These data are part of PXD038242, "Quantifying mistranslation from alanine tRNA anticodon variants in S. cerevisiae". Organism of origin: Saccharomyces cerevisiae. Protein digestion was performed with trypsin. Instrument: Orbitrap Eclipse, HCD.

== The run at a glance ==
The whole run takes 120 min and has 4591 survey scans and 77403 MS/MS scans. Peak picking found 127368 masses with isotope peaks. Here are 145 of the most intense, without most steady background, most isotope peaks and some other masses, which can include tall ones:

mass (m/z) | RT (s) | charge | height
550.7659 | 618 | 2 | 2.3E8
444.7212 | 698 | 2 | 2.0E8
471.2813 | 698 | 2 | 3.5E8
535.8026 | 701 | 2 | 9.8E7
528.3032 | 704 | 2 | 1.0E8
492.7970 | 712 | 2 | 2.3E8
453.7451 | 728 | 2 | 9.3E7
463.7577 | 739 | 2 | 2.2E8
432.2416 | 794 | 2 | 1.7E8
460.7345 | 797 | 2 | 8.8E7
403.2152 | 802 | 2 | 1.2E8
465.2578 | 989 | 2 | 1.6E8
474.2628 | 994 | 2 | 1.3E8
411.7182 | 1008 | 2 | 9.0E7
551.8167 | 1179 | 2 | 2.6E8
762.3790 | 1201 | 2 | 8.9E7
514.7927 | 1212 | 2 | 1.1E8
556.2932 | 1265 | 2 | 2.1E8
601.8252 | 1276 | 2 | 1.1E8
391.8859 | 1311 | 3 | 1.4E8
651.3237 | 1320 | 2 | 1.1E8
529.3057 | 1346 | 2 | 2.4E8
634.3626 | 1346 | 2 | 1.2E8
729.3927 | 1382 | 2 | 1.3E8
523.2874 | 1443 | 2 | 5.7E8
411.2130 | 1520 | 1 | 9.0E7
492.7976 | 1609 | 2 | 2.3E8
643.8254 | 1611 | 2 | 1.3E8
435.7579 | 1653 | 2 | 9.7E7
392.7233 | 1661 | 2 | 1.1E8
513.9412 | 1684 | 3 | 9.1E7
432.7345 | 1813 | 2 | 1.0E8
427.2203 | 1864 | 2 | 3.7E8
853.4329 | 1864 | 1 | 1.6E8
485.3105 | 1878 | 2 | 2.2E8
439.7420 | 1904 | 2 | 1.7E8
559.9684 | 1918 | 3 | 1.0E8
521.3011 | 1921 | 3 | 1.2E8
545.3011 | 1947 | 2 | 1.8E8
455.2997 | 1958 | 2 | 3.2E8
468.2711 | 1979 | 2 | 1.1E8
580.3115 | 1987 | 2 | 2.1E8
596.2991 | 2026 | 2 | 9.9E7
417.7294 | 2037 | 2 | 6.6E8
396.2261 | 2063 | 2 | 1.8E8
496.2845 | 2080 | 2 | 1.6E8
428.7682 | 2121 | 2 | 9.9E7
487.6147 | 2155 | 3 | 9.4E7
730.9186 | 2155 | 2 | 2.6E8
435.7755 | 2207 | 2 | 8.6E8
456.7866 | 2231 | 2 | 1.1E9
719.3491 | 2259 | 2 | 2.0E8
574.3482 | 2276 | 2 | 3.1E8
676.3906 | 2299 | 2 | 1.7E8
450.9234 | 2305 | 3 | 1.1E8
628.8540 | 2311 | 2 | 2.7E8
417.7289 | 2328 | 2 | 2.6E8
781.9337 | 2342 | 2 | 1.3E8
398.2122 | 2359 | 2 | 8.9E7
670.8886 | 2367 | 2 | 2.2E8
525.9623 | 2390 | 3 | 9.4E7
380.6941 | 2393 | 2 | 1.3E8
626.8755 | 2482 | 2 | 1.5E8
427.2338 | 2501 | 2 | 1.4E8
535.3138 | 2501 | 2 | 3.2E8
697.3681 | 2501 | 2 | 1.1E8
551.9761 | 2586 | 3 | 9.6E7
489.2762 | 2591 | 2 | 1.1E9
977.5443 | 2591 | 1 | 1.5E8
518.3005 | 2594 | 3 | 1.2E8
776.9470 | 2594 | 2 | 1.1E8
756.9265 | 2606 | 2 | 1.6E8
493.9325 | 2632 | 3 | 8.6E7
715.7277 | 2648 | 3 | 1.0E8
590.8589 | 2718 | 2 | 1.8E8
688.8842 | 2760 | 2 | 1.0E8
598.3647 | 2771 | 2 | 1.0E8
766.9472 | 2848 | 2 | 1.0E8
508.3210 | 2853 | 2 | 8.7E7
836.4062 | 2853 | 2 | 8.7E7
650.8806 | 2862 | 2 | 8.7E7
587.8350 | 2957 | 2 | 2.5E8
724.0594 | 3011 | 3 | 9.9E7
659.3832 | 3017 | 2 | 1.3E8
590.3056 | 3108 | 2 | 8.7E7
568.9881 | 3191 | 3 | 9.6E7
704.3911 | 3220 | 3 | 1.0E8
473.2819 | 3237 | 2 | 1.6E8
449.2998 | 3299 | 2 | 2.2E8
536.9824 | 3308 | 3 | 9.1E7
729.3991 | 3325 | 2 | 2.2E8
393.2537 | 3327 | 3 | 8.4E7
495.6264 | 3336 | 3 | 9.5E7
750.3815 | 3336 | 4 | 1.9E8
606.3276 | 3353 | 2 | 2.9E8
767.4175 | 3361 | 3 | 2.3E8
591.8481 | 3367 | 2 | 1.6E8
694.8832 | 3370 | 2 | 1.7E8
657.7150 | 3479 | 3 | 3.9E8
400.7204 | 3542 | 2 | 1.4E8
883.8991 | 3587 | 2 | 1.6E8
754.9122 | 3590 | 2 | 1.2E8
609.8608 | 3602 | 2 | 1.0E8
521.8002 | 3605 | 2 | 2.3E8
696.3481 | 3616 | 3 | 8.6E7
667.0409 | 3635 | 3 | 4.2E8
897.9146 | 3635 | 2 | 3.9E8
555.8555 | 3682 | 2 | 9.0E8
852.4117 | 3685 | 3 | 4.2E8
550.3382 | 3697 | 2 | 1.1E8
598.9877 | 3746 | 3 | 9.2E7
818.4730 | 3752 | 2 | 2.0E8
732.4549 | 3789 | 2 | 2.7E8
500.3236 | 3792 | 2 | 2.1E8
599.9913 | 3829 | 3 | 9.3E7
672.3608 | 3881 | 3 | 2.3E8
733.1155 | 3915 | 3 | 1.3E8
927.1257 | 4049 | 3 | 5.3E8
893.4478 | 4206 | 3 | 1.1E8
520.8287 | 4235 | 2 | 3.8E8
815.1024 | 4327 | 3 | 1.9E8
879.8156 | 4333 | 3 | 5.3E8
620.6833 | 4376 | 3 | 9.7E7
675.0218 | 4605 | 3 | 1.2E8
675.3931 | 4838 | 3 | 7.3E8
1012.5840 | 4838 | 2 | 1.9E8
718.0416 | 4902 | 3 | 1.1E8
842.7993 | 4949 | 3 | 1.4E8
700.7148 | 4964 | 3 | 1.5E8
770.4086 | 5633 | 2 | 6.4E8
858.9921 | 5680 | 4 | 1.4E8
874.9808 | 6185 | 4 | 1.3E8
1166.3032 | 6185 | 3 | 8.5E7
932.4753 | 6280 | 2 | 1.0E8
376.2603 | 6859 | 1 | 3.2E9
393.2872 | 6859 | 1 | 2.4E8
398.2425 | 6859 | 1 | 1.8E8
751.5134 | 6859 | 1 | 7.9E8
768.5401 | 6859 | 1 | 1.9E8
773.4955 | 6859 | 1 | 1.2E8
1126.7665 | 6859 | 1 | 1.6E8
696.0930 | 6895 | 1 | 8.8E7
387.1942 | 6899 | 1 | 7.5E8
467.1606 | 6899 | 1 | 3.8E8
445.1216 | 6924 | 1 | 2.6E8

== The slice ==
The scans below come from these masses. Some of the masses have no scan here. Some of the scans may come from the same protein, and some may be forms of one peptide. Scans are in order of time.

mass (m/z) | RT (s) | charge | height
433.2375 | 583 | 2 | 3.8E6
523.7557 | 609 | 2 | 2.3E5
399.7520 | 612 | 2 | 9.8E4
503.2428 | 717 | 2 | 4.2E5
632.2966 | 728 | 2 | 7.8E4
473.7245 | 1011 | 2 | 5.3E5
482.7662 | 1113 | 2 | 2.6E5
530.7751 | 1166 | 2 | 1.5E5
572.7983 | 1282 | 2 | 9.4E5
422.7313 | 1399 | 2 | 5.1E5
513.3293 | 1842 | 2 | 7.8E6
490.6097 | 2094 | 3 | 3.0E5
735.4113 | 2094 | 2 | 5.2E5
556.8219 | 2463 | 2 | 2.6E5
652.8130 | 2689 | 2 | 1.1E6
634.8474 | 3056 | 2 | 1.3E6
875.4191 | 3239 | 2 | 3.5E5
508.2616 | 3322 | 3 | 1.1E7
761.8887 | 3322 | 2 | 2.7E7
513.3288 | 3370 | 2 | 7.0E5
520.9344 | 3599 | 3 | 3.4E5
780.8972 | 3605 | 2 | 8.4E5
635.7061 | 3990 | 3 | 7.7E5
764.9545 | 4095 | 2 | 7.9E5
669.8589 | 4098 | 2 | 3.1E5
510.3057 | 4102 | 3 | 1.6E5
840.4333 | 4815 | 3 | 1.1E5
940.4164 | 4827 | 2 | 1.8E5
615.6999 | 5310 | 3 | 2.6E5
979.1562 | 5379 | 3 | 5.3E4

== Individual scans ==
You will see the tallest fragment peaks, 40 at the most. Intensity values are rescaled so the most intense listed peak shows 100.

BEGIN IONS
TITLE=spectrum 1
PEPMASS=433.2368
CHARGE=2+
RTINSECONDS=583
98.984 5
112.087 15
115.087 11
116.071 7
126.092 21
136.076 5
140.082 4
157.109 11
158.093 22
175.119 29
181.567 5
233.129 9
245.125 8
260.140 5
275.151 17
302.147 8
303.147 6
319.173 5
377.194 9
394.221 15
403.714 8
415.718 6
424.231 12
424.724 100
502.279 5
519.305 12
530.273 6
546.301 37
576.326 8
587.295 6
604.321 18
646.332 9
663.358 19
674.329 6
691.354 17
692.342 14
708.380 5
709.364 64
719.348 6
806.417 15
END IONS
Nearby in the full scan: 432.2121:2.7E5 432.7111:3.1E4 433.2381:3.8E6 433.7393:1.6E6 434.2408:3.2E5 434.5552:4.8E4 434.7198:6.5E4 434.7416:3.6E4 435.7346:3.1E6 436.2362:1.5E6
Rank 1: RYGK[+42.0106]GSR
ID confidence: almost certain, 99%
Source protein: Small ribosomal subunit protein uS14A (RPS29A, P41057)
Ion assignments:
* 424.724 = precursor-NH3 2+
* 709.364 = y6
* 546.301 = y5
* 175.119 = y1
* 158.093 = y1-NH3
* 126.092 = K(ac)-NH3 immonium
* 663.358 = a6
* 604.321 = b5
* 691.354 = b6
* 112.087 = R-NH3 immonium
* 692.342 = y6-NH3
* 424.231 = precursor-H2O 2+
* 157.109 = y1-H2O
* 377.194 = b3
* 576.326 = a5
* 302.147 = y3-NH3
* 245.125 = y2-NH3
* 587.295 = b5-NH3
* 530.273 = b4-NH3
* 674.329 = b6-NH3
* 303.147 = b2-NH3
* 319.173 = y3
* 136.076 = Y immonium

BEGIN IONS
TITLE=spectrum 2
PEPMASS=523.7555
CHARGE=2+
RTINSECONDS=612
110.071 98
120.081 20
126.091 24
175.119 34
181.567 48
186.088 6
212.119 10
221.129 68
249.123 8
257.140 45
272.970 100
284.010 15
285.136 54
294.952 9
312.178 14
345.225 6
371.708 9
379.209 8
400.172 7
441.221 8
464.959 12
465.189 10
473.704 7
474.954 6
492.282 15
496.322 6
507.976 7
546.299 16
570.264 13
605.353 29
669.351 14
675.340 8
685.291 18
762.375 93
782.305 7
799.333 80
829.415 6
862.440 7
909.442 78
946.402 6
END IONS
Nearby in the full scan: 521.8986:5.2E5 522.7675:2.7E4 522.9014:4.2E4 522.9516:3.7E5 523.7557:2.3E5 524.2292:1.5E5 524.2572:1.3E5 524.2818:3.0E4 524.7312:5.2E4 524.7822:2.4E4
Rank 1: HFSESNK[+42.0106]R
ID confidence: almost certain, 99%
Source protein: Serine/threonine-protein kinase GIN4 (GIN4, Q12263)
Ion assignments:
* 110.071 = H immonium
* 762.375 = y6
* 909.442 = y7
* 285.136 = b2
* 257.140 = a2
* 175.119 = y1
* 126.091 = K(ac)-NH3 immonium
* 120.081 = F immonium
* 546.299 = y4
* 675.340 = y5
* 345.225 = y2

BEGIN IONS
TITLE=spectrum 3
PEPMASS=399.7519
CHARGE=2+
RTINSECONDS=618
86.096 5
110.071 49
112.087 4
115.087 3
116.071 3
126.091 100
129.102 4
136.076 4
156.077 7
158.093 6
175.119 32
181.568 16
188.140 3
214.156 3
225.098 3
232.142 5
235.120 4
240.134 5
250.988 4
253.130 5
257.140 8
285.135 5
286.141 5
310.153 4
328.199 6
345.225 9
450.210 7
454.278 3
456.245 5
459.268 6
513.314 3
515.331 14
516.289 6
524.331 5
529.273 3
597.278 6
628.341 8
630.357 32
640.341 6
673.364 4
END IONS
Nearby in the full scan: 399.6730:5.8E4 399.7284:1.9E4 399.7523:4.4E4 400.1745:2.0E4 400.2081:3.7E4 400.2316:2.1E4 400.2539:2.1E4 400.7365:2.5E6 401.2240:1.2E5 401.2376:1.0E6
Rank 1: no confident match

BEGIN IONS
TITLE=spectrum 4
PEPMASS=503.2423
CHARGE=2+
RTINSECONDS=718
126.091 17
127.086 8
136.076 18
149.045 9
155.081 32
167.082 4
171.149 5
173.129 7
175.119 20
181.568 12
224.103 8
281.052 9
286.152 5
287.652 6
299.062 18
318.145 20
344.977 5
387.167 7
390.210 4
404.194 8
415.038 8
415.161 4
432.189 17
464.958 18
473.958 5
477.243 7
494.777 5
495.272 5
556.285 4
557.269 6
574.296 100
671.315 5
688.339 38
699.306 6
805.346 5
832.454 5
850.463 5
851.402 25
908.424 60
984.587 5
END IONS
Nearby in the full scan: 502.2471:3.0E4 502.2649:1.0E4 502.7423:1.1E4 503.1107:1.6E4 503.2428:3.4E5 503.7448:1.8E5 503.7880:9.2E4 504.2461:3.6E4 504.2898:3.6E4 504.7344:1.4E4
Rank 1: PGYNPSSQR
ID confidence: almost certain, 99%
Source protein: 20S rRNA accumulation protein 4 (TSR4, P25040)
Ion assignments:
* 574.296 = y5
* 908.424 = y8
* 688.339 = y6
* 155.081 = b2
* 851.402 = y7
* 175.119 = y1
* 318.145 = b3
* 136.076 = Y immonium
* 432.189 = b4
* 127.086 = a2
* 404.194 = a4
* 477.243 = y4
* 557.269 = y5-NH3
* 287.652 = y5 2+
* 671.315 = y6-NH3
* 286.152 = y2-NH3
* 556.285 = y5-H2O
* 390.210 = y3
* 415.161 = b4-NH3

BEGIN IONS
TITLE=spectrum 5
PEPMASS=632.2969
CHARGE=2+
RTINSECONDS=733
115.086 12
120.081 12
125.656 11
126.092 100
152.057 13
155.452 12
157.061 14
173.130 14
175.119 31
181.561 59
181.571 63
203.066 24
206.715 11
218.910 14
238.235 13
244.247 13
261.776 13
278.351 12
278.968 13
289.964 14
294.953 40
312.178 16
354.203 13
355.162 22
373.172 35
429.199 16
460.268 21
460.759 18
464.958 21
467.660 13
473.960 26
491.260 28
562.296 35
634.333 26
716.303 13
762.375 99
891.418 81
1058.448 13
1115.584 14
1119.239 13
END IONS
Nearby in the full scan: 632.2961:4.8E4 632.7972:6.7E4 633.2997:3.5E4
Rank 1: SDK[+42.0106]EEAATQSR
ID confidence: highly likely, 95%
Source protein: Uncharacterized ABC transporter ATP-binding protein/permease YOL075C (YOL075C, Q08234)
Ion assignments:
* 126.092 = K(ac)-NH3 immonium
* 762.375 = y7
* 891.418 = y8
* 373.172 = b3
* 562.296 = y5
* 175.119 = y1
* 491.260 = y4
* 203.066 = b2
* 355.162 = b3-H2O
* 429.199 = int K[+42.0106]EE

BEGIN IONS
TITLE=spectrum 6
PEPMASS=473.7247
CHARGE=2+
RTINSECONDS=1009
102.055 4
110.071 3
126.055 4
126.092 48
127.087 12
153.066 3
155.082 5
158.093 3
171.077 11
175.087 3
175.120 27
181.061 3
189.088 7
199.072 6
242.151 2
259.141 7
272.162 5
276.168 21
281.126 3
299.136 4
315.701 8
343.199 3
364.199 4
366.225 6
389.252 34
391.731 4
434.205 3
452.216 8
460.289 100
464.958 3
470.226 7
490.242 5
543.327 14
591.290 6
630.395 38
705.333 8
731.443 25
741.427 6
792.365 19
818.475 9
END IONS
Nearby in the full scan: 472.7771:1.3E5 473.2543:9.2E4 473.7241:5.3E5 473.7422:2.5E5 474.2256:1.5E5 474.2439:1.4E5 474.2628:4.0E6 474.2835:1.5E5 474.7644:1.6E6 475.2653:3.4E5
Rank 1: GPSNTWER
ID confidence: almost certain, 99%
Source protein: Uncharacterized oxidoreductase YNL181W (PBR1, P53878)
Ion assignments:
* 175.120 = y1
* 792.365 = y6
* 127.087 = a2
* 705.333 = y5
* 591.290 = y4
* 490.242 = y3
* 155.082 = b2
* 102.055 = E immonium
* 158.093 = y1-NH3

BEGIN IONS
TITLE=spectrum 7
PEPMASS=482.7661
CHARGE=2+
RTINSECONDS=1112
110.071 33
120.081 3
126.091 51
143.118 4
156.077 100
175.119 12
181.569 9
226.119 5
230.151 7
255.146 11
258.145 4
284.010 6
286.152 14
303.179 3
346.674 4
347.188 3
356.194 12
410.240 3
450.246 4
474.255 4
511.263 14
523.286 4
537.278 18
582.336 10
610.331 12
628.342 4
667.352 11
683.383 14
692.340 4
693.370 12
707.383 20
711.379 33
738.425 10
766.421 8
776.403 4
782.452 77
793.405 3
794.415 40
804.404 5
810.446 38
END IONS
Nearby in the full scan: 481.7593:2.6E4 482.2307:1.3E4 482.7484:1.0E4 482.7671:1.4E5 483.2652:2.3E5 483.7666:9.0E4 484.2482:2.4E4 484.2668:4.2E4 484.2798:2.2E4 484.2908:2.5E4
Rank 1: K[+42.0106]SK[+42.0106]SFQR
ID confidence: highly likely, 90%
Source protein: Serine/threonine-protein kinase STE11 (STE11, P23561)
Ion assignments:
* 126.091 = K(ac)-NH3 immonium
* 794.415 = y6
* 707.383 = y5
* 537.278 = y4
* 286.152 = y2-NH3
* 175.119 = y1
* 230.151 = a2
* 258.145 = b2
* 450.246 = y3
* 776.403 = y6-H2O
* 143.118 = a1
* 474.255 = precursor-NH3 2+
* 410.240 = b3-H2O
* 120.081 = F immonium
* 303.179 = y2

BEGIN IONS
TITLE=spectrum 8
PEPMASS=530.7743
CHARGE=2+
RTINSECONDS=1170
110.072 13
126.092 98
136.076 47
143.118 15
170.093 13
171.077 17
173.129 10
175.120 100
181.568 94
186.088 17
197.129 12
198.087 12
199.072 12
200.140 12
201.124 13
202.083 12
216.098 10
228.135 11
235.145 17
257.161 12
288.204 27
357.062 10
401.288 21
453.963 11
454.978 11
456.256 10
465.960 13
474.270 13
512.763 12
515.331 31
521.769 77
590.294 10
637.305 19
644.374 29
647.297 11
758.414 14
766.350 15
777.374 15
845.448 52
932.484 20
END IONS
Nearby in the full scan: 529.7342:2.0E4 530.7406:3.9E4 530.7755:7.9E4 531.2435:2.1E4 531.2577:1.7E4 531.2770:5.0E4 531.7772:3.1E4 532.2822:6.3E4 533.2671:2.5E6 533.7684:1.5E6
Rank 1: QSSNENLIR
ID confidence: almost certain, 99%
Source protein: Suppressor of lethality of KEX2 GAS1 double null mutant protein 1 (SKG1, P36169)
Ion assignments:
* 175.120 = y1
* 521.769 = precursor-H2O 2+
* 845.448 = y7
* 515.331 = y4
* 644.374 = y5
* 288.204 = y2
* 401.288 = y3
* 932.484 = y8
* 758.414 = y6
* 202.083 = int SN
* 198.087 = b2-H2O
* 199.072 = b2-NH3
* 200.140 = int NL-CO
* 228.135 = int NL
* 216.098 = b2

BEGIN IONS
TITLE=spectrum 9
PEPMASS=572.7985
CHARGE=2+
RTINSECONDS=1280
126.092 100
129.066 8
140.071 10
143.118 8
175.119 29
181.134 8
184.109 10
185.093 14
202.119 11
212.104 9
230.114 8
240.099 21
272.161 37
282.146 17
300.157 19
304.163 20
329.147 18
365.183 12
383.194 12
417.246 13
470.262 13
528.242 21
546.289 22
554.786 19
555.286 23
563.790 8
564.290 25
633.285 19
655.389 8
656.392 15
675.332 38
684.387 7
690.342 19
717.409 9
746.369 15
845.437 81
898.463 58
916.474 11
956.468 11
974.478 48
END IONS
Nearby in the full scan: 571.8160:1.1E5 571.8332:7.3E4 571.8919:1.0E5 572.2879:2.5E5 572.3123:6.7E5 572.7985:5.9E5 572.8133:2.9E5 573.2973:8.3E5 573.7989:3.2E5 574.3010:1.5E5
Rank 1: K[+42.0106]EK[+42.0106]EELER
ID confidence: highly likely, 90%
Source protein: Serine/threonine-protein kinase GIN4 (GIN4, Q12263)
Ion assignments:
* 126.092 = K(ac)-NH3 immonium
* 845.437 = y6
* 974.478 = y7
* 675.332 = y5
* 272.161 = a2
* 175.119 = y1
* 546.289 = y4
* 304.163 = y2
* 300.157 = b2
* 282.146 = b2-H2O
* 417.246 = y3
* 470.262 = b3
* 956.468 = y7-H2O
* 143.118 = a1
* 563.790 = precursor-H2O 2+

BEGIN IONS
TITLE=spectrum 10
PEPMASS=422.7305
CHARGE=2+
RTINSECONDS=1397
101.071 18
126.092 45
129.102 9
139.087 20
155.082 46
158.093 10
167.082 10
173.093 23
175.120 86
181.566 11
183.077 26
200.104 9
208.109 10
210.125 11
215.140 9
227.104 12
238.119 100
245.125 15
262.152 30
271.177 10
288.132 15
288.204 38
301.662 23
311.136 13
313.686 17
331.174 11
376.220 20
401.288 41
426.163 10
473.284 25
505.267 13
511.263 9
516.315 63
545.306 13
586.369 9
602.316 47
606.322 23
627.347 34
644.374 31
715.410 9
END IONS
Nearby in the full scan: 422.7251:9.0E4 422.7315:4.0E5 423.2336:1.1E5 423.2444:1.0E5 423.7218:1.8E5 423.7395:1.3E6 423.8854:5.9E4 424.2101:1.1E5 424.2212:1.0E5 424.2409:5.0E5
Rank 1: EAQDLIR
ID confidence: almost certain, 99%
Source protein: Serine/threonine-protein kinase GIN4 (GIN4, Q12263)
Ion assignments:
* 175.120 = y1
* 516.315 = y4
* 401.288 = y3
* 288.204 = y2
* 627.347 = y5-NH3
* 644.374 = y5
* 183.077 = b2-H2O
* 173.093 = a2
* 101.071 = Q immonium
* 313.686 = y5-H2O 2+
* 311.136 = b3-H2O
* 158.093 = y1-NH3
* 426.163 = b4-H2O
* 271.177 = y2-NH3
* 200.104 = int AQ
* 715.410 = y6

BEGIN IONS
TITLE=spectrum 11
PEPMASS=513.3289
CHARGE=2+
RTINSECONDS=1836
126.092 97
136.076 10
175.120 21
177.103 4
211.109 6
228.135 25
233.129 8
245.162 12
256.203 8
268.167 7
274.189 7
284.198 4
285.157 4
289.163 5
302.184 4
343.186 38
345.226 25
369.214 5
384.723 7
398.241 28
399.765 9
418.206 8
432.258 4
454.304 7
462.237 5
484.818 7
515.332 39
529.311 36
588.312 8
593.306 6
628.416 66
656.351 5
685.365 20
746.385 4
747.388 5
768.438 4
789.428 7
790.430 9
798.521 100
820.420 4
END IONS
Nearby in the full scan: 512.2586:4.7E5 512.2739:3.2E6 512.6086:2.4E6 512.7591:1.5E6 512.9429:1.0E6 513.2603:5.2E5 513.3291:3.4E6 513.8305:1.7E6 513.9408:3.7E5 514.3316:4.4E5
Rank 1: K[+42.0106]INLLQVR
ID confidence: almost certain, 98%
Source protein: Suppressor of lethality of KEX2 GAS1 double null mutant protein 1 (SKG1, P36169)
Ion assignments:
* 126.092 = K(ac)-NH3 immonium
* 628.416 = y5
* 515.332 = y4
* 398.241 = b3
* 175.120 = y1
* 256.203 = a2
* 274.189 = y2
* 454.304 = int INLL
* 284.198 = b2

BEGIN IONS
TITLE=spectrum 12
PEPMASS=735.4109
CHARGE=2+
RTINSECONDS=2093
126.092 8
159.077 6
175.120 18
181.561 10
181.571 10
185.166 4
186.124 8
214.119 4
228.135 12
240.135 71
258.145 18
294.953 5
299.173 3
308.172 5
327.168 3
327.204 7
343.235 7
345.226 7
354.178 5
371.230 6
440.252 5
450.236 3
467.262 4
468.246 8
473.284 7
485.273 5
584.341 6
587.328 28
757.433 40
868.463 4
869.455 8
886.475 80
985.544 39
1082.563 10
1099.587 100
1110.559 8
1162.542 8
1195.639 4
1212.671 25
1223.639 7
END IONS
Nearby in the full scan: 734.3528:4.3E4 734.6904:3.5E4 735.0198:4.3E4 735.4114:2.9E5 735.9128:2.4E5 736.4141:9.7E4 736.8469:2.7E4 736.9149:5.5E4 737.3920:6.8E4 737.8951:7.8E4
Rank 1: ASVINVEK[+42.0106]NQK[+42.0106]R
ID confidence: highly likely, 90%
Source protein: Serine/threonine-protein kinase GIN4 (GIN4, Q12263)
Ion assignments:
* 1099.587 = y8
* 886.475 = y6
* 240.135 = b3-H2O
* 757.433 = y5
* 985.544 = y7
* 587.328 = y4
* 1212.671 = y9
* 175.120 = y1
* 258.145 = b3
* 228.135 = int IN
* 1082.563 = y8-NH3
* 126.092 = K(ac)-NH3 immonium
* 869.455 = y6-NH3
* 186.124 = int NV-CO
* 468.246 = b5-NH3
* 345.226 = y2
* 473.284 = y3
* 327.204 = int VIN
* 343.235 = a4
* 371.230 = b4
* 584.341 = b6
* 159.077 = b2
* 485.273 = b5
* 868.463 = y6-H2O
* 214.119 = int NV
* 467.262 = b5-H2O
* 1195.639 = y9-NH3
* 299.173 = int QK[+42.0106]

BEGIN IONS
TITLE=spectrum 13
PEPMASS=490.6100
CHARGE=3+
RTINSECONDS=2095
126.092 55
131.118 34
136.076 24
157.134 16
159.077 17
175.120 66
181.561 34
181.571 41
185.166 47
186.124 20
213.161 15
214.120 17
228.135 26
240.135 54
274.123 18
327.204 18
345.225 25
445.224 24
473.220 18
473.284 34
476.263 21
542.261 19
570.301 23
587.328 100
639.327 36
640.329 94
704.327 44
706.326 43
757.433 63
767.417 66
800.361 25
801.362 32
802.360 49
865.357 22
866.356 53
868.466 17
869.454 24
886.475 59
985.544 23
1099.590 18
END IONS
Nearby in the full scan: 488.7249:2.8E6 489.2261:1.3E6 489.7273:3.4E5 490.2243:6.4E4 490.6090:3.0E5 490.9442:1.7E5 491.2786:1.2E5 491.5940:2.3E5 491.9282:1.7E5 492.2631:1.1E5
Same neutral mass as scan 12, at another charge and at about the same time. The peaks in common include scan 12's y1, y2, y3, y4, y5, y6, y7 and y8.
Rank 1: ASVINVEK[+42.0106]NQK[+42.0106]R
ID confidence: highly likely, 90%
Source protein: Serine/threonine-protein kinase GIN4 (GIN4, Q12263)
Ion assignments:
* 587.328 = y4
* 175.120 = y1
* 757.433 = y5
* 886.475 = y6
* 126.092 = K(ac)-NH3 immonium
* 240.135 = b3-H2O
* 473.284 = y3
* 345.225 = y2
* 869.454 = y6-NH3
* 570.301 = y4-NH3
* 985.544 = y7
* 542.261 = int EK[+42.0106]NQ
* 1099.590 = y8
* 327.204 = int VIN
* 868.466 = y6-H2O
* 159.077 = b2

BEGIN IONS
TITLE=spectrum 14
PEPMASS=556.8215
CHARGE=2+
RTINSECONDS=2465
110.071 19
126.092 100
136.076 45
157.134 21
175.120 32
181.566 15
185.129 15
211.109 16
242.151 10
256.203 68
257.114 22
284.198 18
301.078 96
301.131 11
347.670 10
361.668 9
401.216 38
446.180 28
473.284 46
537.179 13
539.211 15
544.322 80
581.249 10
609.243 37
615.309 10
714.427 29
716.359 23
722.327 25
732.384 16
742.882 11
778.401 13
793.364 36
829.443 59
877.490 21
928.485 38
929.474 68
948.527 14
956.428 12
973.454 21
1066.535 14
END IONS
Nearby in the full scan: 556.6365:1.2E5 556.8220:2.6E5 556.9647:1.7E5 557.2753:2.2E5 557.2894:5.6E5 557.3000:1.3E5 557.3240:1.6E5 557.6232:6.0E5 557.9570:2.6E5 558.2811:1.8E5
Rank 1: K[+42.0106]ILTVDPER
ID confidence: almost certain, 99%
Source protein: Serine/threonine-protein kinase GIN4 (GIN4, Q12263)
Ion assignments:
* 126.092 = K(ac)-NH3 immonium
* 256.203 = a2
* 829.443 = y7
* 401.216 = y3
* 175.120 = y1
* 716.359 = y6
* 284.198 = b2
* 615.309 = y5

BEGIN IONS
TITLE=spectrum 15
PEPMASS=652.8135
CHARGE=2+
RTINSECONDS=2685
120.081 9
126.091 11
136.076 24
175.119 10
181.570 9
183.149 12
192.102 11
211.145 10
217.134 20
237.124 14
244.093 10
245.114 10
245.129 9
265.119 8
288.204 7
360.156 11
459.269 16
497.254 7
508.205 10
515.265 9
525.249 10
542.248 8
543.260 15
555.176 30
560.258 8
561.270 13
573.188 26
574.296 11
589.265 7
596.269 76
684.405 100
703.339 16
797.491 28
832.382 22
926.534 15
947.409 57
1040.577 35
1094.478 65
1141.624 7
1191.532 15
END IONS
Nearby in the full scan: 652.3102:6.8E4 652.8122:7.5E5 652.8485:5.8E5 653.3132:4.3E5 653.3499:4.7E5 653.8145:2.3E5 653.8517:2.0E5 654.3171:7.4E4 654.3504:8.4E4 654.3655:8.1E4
Rank 1: LPFDEEDGNIR
ID confidence: almost certain, 99%
Source protein: Serine/threonine-protein kinase GIN4 (GIN4, Q12263)
Ion assignments:
* 596.269 = y10 2+
* 1094.478 = y9
* 947.409 = y8
* 832.382 = y7
* 217.134 = int PF-CO
* 703.339 = y6
* 459.269 = y4
* 1191.532 = y10
* 183.149 = a2
* 360.156 = int PFD
* 574.296 = y5
* 175.119 = y1
* 211.145 = b2
* 120.081 = F immonium
* 245.129 = int PF
* 288.204 = y2

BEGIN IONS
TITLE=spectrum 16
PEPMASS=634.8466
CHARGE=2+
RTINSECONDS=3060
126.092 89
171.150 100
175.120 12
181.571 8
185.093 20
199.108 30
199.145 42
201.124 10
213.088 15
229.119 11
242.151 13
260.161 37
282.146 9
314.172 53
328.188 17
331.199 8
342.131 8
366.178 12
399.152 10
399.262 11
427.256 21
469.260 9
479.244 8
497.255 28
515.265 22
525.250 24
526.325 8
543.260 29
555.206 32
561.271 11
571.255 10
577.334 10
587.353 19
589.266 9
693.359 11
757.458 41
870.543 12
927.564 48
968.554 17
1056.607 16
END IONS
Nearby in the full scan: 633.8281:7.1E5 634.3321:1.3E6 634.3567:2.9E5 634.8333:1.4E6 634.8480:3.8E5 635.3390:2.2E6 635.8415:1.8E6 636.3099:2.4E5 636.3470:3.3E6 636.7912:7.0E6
Rank 1: DPEGIK[+42.0106]EK[+42.0106]LR
ID confidence: highly likely, 90%
Source protein: Serine/threonine-protein kinase GIN4 (GIN4, Q12263)
Ion assignments:
* 126.092 = K(ac)-NH3 immonium
* 927.564 = y7
* 757.458 = y5
* 185.093 = a2
* 587.353 = y4
* 1056.607 = y8
* 213.088 = b2
* 175.120 = y1
* 870.543 = y6
* 399.152 = b4
* 577.334 = y9 2+
* 342.131 = b3

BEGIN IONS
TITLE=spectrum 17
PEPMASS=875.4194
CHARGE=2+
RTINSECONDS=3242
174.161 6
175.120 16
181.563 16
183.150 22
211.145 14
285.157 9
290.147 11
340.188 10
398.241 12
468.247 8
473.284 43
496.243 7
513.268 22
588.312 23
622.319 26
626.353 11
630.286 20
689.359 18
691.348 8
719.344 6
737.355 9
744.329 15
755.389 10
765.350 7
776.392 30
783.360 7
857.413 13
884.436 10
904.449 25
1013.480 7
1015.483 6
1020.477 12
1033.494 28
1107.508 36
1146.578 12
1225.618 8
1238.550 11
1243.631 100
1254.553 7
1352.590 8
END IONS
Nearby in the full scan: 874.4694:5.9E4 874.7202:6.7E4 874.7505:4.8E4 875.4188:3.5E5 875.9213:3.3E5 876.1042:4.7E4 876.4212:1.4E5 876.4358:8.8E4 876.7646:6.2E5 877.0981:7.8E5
Rank 1: LGINNMSYINPQDDR
ID confidence: almost certain, 99%
Source protein: 20S rRNA accumulation protein 4 (TSR4, P25040)
Ion assignments:
* 1107.508 = y9
* 630.286 = y5
* 175.120 = y1
* 744.329 = y6
* 857.413 = y7
* 1020.477 = y8
* 398.241 = b4
* 1238.550 = y10
* 290.147 = y2
* 285.157 = int GIN
* 1352.590 = y11

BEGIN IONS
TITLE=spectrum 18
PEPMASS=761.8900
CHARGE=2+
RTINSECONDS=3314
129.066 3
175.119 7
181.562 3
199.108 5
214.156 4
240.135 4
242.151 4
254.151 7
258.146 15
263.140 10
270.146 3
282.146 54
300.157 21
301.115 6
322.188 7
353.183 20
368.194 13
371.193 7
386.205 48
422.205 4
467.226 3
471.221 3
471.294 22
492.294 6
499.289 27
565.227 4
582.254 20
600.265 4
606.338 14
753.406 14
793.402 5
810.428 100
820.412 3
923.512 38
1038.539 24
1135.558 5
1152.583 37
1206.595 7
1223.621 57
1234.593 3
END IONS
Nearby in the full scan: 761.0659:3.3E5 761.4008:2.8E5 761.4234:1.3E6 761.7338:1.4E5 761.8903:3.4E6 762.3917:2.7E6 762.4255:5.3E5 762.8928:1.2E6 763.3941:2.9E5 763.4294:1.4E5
Rank 1: EK[+42.0106]ANDIGFNK[+42.0106]FR
ID confidence: highly likely, 90%
Source protein: Small ribosomal subunit protein uS14A (RPS29A, P41057)
Ion assignments:
* 810.428 = y6
* 1223.621 = y10
* 282.146 = b2-H2O
* 923.512 = y7
* 1152.583 = y9
* 1038.539 = y8
* 300.157 = b2
* 582.254 = b5-H2O
* 353.183 = b3-H2O
* 753.406 = y5
* 606.338 = y4
* 175.119 = y1
* 322.188 = y2
* 1206.595 = y10-NH3
* 371.193 = b3
* 492.294 = y3
* 301.115 = int AND
* 1135.558 = y9-NH3
* 793.402 = y6-NH3
* 214.156 = int K[+42.0106]A-CO
* 600.265 = b5
* 242.151 = int K[+42.0106]A
* 467.226 = b4-H2O
* 471.221 = int K[+42.0106]AND

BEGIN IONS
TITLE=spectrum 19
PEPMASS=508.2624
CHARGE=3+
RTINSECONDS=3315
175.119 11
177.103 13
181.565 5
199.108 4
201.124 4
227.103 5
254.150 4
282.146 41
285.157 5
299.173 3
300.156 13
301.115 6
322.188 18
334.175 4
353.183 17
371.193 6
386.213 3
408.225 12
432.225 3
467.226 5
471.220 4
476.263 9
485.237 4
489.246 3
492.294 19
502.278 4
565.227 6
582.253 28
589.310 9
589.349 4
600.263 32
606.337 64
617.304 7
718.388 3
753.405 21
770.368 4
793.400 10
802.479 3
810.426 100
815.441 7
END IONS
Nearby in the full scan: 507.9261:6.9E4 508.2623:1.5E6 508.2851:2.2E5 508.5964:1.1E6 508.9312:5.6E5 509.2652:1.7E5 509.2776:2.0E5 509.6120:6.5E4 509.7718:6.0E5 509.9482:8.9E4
Same neutral mass as scan 18, at another charge and at about the same time. Shared peaks include that scan's b3, b5, y1, y2, y3, y4, y5 and y6.
Rank 1: EK[+42.0106]ANDIGFNK[+42.0106]FR
ID confidence: highly likely, 90%
Source protein: Small ribosomal subunit protein uS14A (RPS29A, P41057)
Ion assignments:
* 810.426 = y6
* 606.337 = y4
* 282.146 = b2-H2O
* 600.263 = b5
* 582.253 = b5-H2O
* 753.405 = y5
* 492.294 = y3
* 322.188 = y2
* 353.183 = b3-H2O
* 300.156 = b2
* 175.119 = y1
* 793.400 = y6-NH3
* 589.310 = y4-NH3
* 371.193 = b3
* 301.115 = int AND
* 285.157 = int NK[+42.0106]
* 467.226 = b4-H2O
* 471.220 = int K[+42.0106]AND
* 485.237 = b4
* 770.368 = b7
* 489.246 = int GFNK[+42.0106]
* 432.225 = int FNK[+42.0106]

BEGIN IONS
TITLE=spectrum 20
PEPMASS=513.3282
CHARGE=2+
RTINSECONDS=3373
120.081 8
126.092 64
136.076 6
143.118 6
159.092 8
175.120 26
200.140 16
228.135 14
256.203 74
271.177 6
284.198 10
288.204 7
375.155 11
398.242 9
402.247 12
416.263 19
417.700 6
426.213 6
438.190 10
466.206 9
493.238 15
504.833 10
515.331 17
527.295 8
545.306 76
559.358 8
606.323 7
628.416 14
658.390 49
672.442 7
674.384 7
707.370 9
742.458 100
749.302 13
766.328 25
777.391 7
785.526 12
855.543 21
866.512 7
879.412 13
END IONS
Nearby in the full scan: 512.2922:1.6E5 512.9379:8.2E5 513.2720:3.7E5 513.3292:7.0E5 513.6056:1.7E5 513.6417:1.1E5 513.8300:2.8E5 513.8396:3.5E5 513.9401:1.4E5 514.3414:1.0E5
Same precursor as scan 11, but 26 min later. Shared peaks include that scan's b2, b3, y1, y4 and y5.
Rank 1: K[+42.0106]INLLQVR
ID confidence: almost certain, 99%
Source protein: Suppressor of lethality of KEX2 GAS1 double null mutant protein 1 (SKG1, P36169)
Ion assignments:
* 742.458 = y6
* 256.203 = a2
* 126.092 = K(ac)-NH3 immonium
* 175.120 = y1
* 855.543 = y7
* 515.331 = y4
* 628.416 = y5
* 402.247 = y3
* 284.198 = b2
* 398.242 = b3
* 143.118 = a1
Further peaks fit a co-eluting peptide: WNHVNDLIEQIR [z=3] - y2 288.204, y3 416.263, b3 438.190, y4 545.306, y5 658.390, b6 766.328, b7 879.412

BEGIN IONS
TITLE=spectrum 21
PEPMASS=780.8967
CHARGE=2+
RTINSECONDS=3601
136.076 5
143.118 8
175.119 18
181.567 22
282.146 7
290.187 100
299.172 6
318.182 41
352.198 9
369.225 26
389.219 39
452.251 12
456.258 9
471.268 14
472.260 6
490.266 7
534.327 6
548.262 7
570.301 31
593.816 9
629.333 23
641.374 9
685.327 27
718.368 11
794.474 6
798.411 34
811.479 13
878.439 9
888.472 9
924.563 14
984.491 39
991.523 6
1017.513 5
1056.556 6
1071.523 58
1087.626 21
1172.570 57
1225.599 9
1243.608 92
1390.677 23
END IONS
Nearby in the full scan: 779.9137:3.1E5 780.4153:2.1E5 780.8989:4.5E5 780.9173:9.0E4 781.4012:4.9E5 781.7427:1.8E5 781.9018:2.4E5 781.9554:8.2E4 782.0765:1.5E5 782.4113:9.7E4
Rank 1: K[+42.0106]FATSWLDNSPPR
ID confidence: almost certain, 99%
Source protein: Uncharacterized oxidoreductase YNL181W (PBR1, P53878)
Ion assignments:
* 290.187 = a2
* 1243.608 = y11
* 1071.523 = y9
* 1172.570 = y10
* 318.182 = b2
* 389.219 = b3
* 984.491 = y8
* 798.411 = y7
* 570.301 = y5
* 685.327 = y6
* 369.225 = y3
* 1390.677 = y12
* 175.119 = y1
* 456.258 = y4
* 352.198 = y3-NH3
* 1225.599 = y11-H2O
* 143.118 = a1
* 282.146 = int SPP
* 490.266 = b4
* 472.260 = b4-H2O

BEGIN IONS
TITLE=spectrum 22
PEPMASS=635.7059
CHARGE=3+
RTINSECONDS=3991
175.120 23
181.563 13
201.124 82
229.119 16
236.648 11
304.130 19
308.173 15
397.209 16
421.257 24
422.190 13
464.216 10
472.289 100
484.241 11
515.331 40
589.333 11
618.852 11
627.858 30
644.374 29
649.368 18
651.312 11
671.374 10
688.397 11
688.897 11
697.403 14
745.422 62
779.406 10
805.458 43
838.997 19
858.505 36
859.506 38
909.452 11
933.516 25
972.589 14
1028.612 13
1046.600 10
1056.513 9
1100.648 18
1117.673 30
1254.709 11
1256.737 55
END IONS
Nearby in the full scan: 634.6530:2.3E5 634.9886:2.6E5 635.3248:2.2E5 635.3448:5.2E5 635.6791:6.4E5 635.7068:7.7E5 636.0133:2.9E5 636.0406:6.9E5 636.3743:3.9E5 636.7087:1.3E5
Rank 1: DILK[+42.0106]HPLLQK[+42.0106]YPSIR
ID confidence: highly likely, 90%
Source protein: Serine/threonine-protein kinase GIN4 (GIN4, Q12263)
Ion assignments:
* 472.289 = y4
* 201.124 = a2
* 1256.737 = y10
* 805.458 = y6
* 859.506 = b7
* 933.516 = y7
* 421.257 = int LK[+42.0106]H
* 175.120 = y1
* 838.997 = y13 2+
* 1100.648 = b9
* 649.368 = b5
* 229.119 = b2
* 308.173 = int K[+42.0106]H
* 697.403 = y11 2+
* 972.589 = b8
* 236.648 = y4 2+
* 688.897 = y11-H2O 2+ M+1
* 688.397 = y11-H2O 2+
* 1046.600 = y8

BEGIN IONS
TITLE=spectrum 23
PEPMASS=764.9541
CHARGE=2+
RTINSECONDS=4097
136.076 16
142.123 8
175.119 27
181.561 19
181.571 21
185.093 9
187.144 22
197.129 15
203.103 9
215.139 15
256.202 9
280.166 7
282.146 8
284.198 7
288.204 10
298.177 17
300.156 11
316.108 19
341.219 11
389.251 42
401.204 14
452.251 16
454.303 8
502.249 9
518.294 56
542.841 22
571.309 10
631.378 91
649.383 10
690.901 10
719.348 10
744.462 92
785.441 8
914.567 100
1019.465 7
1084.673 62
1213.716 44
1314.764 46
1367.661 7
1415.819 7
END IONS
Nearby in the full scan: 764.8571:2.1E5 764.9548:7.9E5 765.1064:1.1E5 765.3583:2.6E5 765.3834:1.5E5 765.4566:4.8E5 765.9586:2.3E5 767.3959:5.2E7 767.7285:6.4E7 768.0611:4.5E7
Rank 1: LTTEK[+42.0106]K[+42.0106]ILETIR
ID confidence: highly likely, 90%
Source protein: Serine/threonine-protein kinase GIN4 (GIN4, Q12263)
Ion assignments:
* 914.567 = y7
* 744.462 = y6
* 631.378 = y5
* 1084.673 = y8
* 518.294 = y4
* 1314.764 = y10
* 1213.716 = y9
* 389.251 = y3
* 175.119 = y1
* 542.841 = y8 2+
* 187.144 = a2
* 298.177 = b3-H2O
* 197.129 = b2-H2O
* 215.139 = b2
* 401.204 = int TEK[+42.0106]
* 300.156 = int EK[+42.0106]
* 341.219 = int K[+42.0106]K[+42.0106]
* 571.309 = int TEK[+42.0106]K[+42.0106]
* 288.204 = y2
* 203.103 = int TT
* 502.249 = int TTEK[+42.0106]
* 185.093 = int TT-H2O
* 256.202 = int K[+42.0106]I-CO
* 785.441 = b6
* 454.303 = int K[+42.0106]K[+42.0106]I
* 282.146 = int EK[+42.0106]-H2O
* 284.198 = int K[+42.0106]I
* 1415.819 = y11

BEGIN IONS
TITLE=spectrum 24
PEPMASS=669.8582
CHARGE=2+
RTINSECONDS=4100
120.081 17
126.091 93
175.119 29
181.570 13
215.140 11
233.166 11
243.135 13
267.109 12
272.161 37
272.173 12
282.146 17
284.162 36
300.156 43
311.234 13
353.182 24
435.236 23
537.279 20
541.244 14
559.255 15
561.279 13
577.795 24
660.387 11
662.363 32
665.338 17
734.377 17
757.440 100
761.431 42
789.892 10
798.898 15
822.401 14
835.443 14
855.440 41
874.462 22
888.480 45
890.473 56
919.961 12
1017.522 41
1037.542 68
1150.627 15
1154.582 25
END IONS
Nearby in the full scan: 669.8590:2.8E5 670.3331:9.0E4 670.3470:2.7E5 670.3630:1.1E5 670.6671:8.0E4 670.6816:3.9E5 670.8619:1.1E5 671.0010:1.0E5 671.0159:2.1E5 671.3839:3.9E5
Rank 1: STLFEVNIYPR
ID confidence: almost certain, 99%
Source protein: Serine/threonine-protein kinase GIN4 (GIN4, Q12263)
Ion assignments:
* 1037.542 = y8
* 890.473 = y7
* 761.431 = y6
* 284.162 = b3-H2O
* 662.363 = y5
* 175.119 = y1
* 435.236 = y3
* 120.081 = F immonium
* 1150.627 = y9
* 272.173 = y2

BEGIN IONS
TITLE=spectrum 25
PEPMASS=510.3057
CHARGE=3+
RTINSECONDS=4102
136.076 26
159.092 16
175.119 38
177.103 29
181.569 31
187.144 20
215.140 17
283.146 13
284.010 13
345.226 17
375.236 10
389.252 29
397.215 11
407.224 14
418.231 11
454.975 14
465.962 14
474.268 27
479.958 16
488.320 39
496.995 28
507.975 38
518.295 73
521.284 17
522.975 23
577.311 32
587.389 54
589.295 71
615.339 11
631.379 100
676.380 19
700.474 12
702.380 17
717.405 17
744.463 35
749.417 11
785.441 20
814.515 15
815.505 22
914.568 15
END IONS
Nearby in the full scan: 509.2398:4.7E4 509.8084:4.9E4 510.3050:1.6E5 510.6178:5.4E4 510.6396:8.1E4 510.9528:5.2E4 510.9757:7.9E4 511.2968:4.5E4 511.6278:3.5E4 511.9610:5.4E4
Same neutral mass as scan 23, at another charge and at about the same time. The peaks in common include scan 23's b2, b6, y1, y3, y4, y5, y6 and y7.
Rank 1: LTTEK[+42.0106]K[+42.0106]ILETIR
ID confidence: highly likely, 90%
Source protein: Serine/threonine-protein kinase GIN4 (GIN4, Q12263)
Ion assignments:
* 631.379 = y5
* 518.295 = y4
* 175.119 = y1
* 744.463 = y6
* 389.252 = y3
* 187.144 = a2
* 785.441 = b6
* 215.140 = b2
* 914.568 = y7
* 615.339 = b5

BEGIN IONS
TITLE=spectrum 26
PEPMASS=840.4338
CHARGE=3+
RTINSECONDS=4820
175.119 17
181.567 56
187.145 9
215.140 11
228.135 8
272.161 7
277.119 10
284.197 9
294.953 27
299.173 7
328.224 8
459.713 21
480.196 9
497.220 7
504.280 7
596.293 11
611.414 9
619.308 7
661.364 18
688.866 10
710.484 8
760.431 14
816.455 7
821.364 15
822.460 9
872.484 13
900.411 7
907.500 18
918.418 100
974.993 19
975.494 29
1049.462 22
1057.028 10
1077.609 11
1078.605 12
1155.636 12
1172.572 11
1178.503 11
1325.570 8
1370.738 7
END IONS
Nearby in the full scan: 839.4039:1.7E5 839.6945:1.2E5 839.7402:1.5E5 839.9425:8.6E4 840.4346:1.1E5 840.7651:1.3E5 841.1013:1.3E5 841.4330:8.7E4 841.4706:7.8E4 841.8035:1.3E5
Rank 1: TLLLK[+42.0106]VQK[+42.0106]GEFEMPSDDEISR
ID confidence: highly likely, 90%
Source protein: Serine/threonine-protein kinase GIN4 (GIN4, Q12263)
Ion assignments:
* 918.418 = y8
* 1049.462 = y9
* 459.713 = y8 2+
* 175.119 = y1
* 821.364 = y7
* 1178.503 = y10
* 215.140 = b2
* 277.119 = int EF
* 611.414 = b5
* 187.145 = a2
* 284.197 = int LK[+42.0106]
* 1325.570 = y11
* 328.224 = b3
* 228.135 = int VQ
* 710.484 = b6
* 619.308 = y5
* 900.411 = y8-H2O
* 504.280 = y4
* 299.173 = int QK[+42.0106]

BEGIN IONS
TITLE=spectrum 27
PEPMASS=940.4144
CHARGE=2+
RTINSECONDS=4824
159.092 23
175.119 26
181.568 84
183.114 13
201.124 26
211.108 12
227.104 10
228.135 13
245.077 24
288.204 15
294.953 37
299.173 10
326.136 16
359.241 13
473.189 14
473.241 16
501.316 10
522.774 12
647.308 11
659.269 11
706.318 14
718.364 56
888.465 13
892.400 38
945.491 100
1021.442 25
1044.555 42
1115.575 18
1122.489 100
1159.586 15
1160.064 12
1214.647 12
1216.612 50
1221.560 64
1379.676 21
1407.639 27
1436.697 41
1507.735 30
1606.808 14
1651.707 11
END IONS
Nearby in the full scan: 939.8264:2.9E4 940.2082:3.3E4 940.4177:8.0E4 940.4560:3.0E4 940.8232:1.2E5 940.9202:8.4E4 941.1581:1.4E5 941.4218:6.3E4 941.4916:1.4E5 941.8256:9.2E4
Rank 1: EVDEWVTEWC[+57.0215]EELR
ID confidence: almost certain, 99%
Source protein: Uncharacterized oxidoreductase YNL181W (PBR1, P53878)
Ion assignments:
* 1122.489 = y8
* 1221.560 = y9
* 892.400 = y6
* 1407.639 = y10
* 201.124 = a2
* 175.119 = y1
* 1021.442 = y7
* 159.092 = W immonium
* 326.136 = b3-H2O
* 288.204 = y2
* 706.318 = y5
* 473.189 = b4
* 211.108 = b2-H2O
* 659.269 = b5
* 1651.707 = y12

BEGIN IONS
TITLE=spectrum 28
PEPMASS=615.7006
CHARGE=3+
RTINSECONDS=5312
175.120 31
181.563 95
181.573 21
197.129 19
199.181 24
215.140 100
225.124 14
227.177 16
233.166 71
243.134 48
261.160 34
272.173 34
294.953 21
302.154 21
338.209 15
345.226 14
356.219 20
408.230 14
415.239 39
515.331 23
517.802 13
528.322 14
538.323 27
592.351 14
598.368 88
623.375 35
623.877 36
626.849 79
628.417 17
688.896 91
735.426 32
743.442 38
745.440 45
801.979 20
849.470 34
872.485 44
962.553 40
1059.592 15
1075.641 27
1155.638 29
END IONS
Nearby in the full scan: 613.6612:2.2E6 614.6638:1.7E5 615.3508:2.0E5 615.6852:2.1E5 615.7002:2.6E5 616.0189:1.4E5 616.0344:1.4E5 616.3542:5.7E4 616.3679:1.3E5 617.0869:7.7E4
Rank 1: EIIIMK[+42.0106]LLNHPNVLR
ID confidence: almost certain, 99%
Source protein: Serine/threonine-protein kinase GIN4 (GIN4, Q12263)
Ion assignments:
* 215.140 = a2
* 688.896 = y11 2+
* 598.368 = y5
* 243.134 = b2
* 745.440 = y12 2+
* 962.553 = y8
* 415.239 = int IMK[+42.0106]
* 623.877 = y10 2+ M+1
* 623.375 = y10 2+
* 849.470 = y7
* 735.426 = y6
* 175.120 = y1
* 538.323 = y9 2+
* 1075.641 = y9
* 199.181 = int II-CO
* 302.154 = int MK[+42.0106]
* 801.979 = y13 2+
* 356.219 = b3
* 227.177 = int II
* 338.209 = b3-H2O
* 528.322 = int IIMK[+42.0106]
* 225.124 = b2-H2O

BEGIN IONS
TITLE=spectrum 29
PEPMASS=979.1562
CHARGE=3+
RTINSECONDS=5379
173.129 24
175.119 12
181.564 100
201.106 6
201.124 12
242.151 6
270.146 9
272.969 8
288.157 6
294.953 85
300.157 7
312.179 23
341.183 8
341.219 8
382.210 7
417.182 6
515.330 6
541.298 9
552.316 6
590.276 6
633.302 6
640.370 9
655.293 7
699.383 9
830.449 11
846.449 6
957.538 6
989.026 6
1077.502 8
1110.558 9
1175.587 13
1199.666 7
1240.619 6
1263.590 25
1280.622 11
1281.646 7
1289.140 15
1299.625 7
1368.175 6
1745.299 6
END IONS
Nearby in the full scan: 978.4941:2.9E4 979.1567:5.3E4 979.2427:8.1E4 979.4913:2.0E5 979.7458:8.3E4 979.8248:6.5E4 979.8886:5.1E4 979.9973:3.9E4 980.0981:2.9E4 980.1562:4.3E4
Rank 1: SISAPMENEEK[+42.0106]NINHLEVDIDNILR
ID confidence: highly likely, 90%
Source protein: Serine/threonine-protein kinase GIN4 (GIN4, Q12263)
Ion assignments:
* 173.129 = a2
* 1289.140 = y21 2+
* 175.119 = y1
* 201.124 = b2
* 1280.622 = y21-NH3 2+
* 830.449 = y14-H2O 2+
* 270.146 = b3-H2O
* 341.219 = int NIL
* 341.183 = b4-H2O
* 1199.666 = y10
* 1368.175 = y23 2+
* 989.026 = y16 2+
* 515.330 = y4
* 1240.619 = y20 2+
* 957.538 = y8
* 288.157 = b3

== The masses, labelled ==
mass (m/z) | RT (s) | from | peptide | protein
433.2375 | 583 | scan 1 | RYGK[+42.0106]GSR | RPS29A
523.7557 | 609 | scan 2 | HFSESNK[+42.0106]R | GIN4
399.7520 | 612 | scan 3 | not assigned | -
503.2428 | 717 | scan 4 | PGYNPSSQR | TSR4
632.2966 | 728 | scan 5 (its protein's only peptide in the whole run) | SDK[+42.0106]EEAATQSR | YOL075C (rests on one peptide)
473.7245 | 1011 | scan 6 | GPSNTWER | PBR1
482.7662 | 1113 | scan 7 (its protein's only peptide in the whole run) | K[+42.0106]SK[+42.0106]SFQR | STE11 (rests on one peptide)
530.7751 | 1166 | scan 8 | QSSNENLIR | SKG1
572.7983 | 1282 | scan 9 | K[+42.0106]EK[+42.0106]EELER | GIN4
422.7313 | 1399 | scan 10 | EAQDLIR | GIN4
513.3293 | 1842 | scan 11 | K[+42.0106]INLLQVR | SKG1
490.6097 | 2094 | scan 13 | ASVINVEK[+42.0106]NQK[+42.0106]R | GIN4
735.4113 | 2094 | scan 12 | ASVINVEK[+42.0106]NQK[+42.0106]R | GIN4
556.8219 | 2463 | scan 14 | K[+42.0106]ILTVDPER | GIN4
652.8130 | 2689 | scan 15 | LPFDEEDGNIR | GIN4
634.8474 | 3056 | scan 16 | DPEGIK[+42.0106]EK[+42.0106]LR | GIN4
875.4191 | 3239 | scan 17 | LGINNMSYINPQDDR | TSR4
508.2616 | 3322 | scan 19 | EK[+42.0106]ANDIGFNK[+42.0106]FR | RPS29A
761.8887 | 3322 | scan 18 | EK[+42.0106]ANDIGFNK[+42.0106]FR | RPS29A
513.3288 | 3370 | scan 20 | K[+42.0106]INLLQVR | SKG1
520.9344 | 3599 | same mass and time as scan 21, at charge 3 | K[+42.0106]FATSWLDNSPPR | PBR1
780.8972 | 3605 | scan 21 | K[+42.0106]FATSWLDNSPPR | PBR1
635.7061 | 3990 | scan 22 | DILK[+42.0106]HPLLQK[+42.0106]YPSIR | GIN4
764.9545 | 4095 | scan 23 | LTTEK[+42.0106]K[+42.0106]ILETIR | GIN4
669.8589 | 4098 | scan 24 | STLFEVNIYPR | GIN4
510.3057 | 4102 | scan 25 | LTTEK[+42.0106]K[+42.0106]ILETIR | GIN4
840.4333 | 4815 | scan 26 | TLLLK[+42.0106]VQK[+42.0106]GEFEMPSDDEISR | GIN4
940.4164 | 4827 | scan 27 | EVDEWVTEWC[+57.0215]EELR | PBR1
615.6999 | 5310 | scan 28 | EIIIMK[+42.0106]LLNHPNVLR | GIN4
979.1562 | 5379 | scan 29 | SISAPMENEEK[+42.0106]NINHLEVDIDNILR | GIN4

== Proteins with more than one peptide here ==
- Scans 1, 18 and 19: 2 peptides of Small ribosomal subunit protein uS14A (RPS29A, P41057). These scans cover residues 13-19 and 45-56 of its 56 residues.
- Scans 2, 9, 10, 12, 13, 14, 15, 16, 22, 23, 24, 25, 26, 28 and 29: 13 peptides of Serine/threonine-protein kinase GIN4 (GIN4, Q12263). These scans cover residues 81-95, 229-276, 282-296, 337-346, 470-481, 561-568, 637-661, 701-712, 803-810 and 1095-1105 of its 1142 residues.
- Scans 4 and 17: 2 peptides of 20S rRNA accumulation protein 4 (TSR4, P25040). These scans cover residues 97-111 and 338-346 of its 408 residues.
- Scans 6, 21 and 27: 3 peptides of Uncharacterized oxidoreductase YNL181W (PBR1, P53878). These scans cover residues 42-49, 87-100 and 123-135 of its 407 residues.
- Scans 8, 11 and 20: 2 peptides of Suppressor of lethality of KEX2 GAS1 double null mutant protein 1 (SKG1, P36169). These scans cover residues 123-130 and 214-222 of its 355 residues.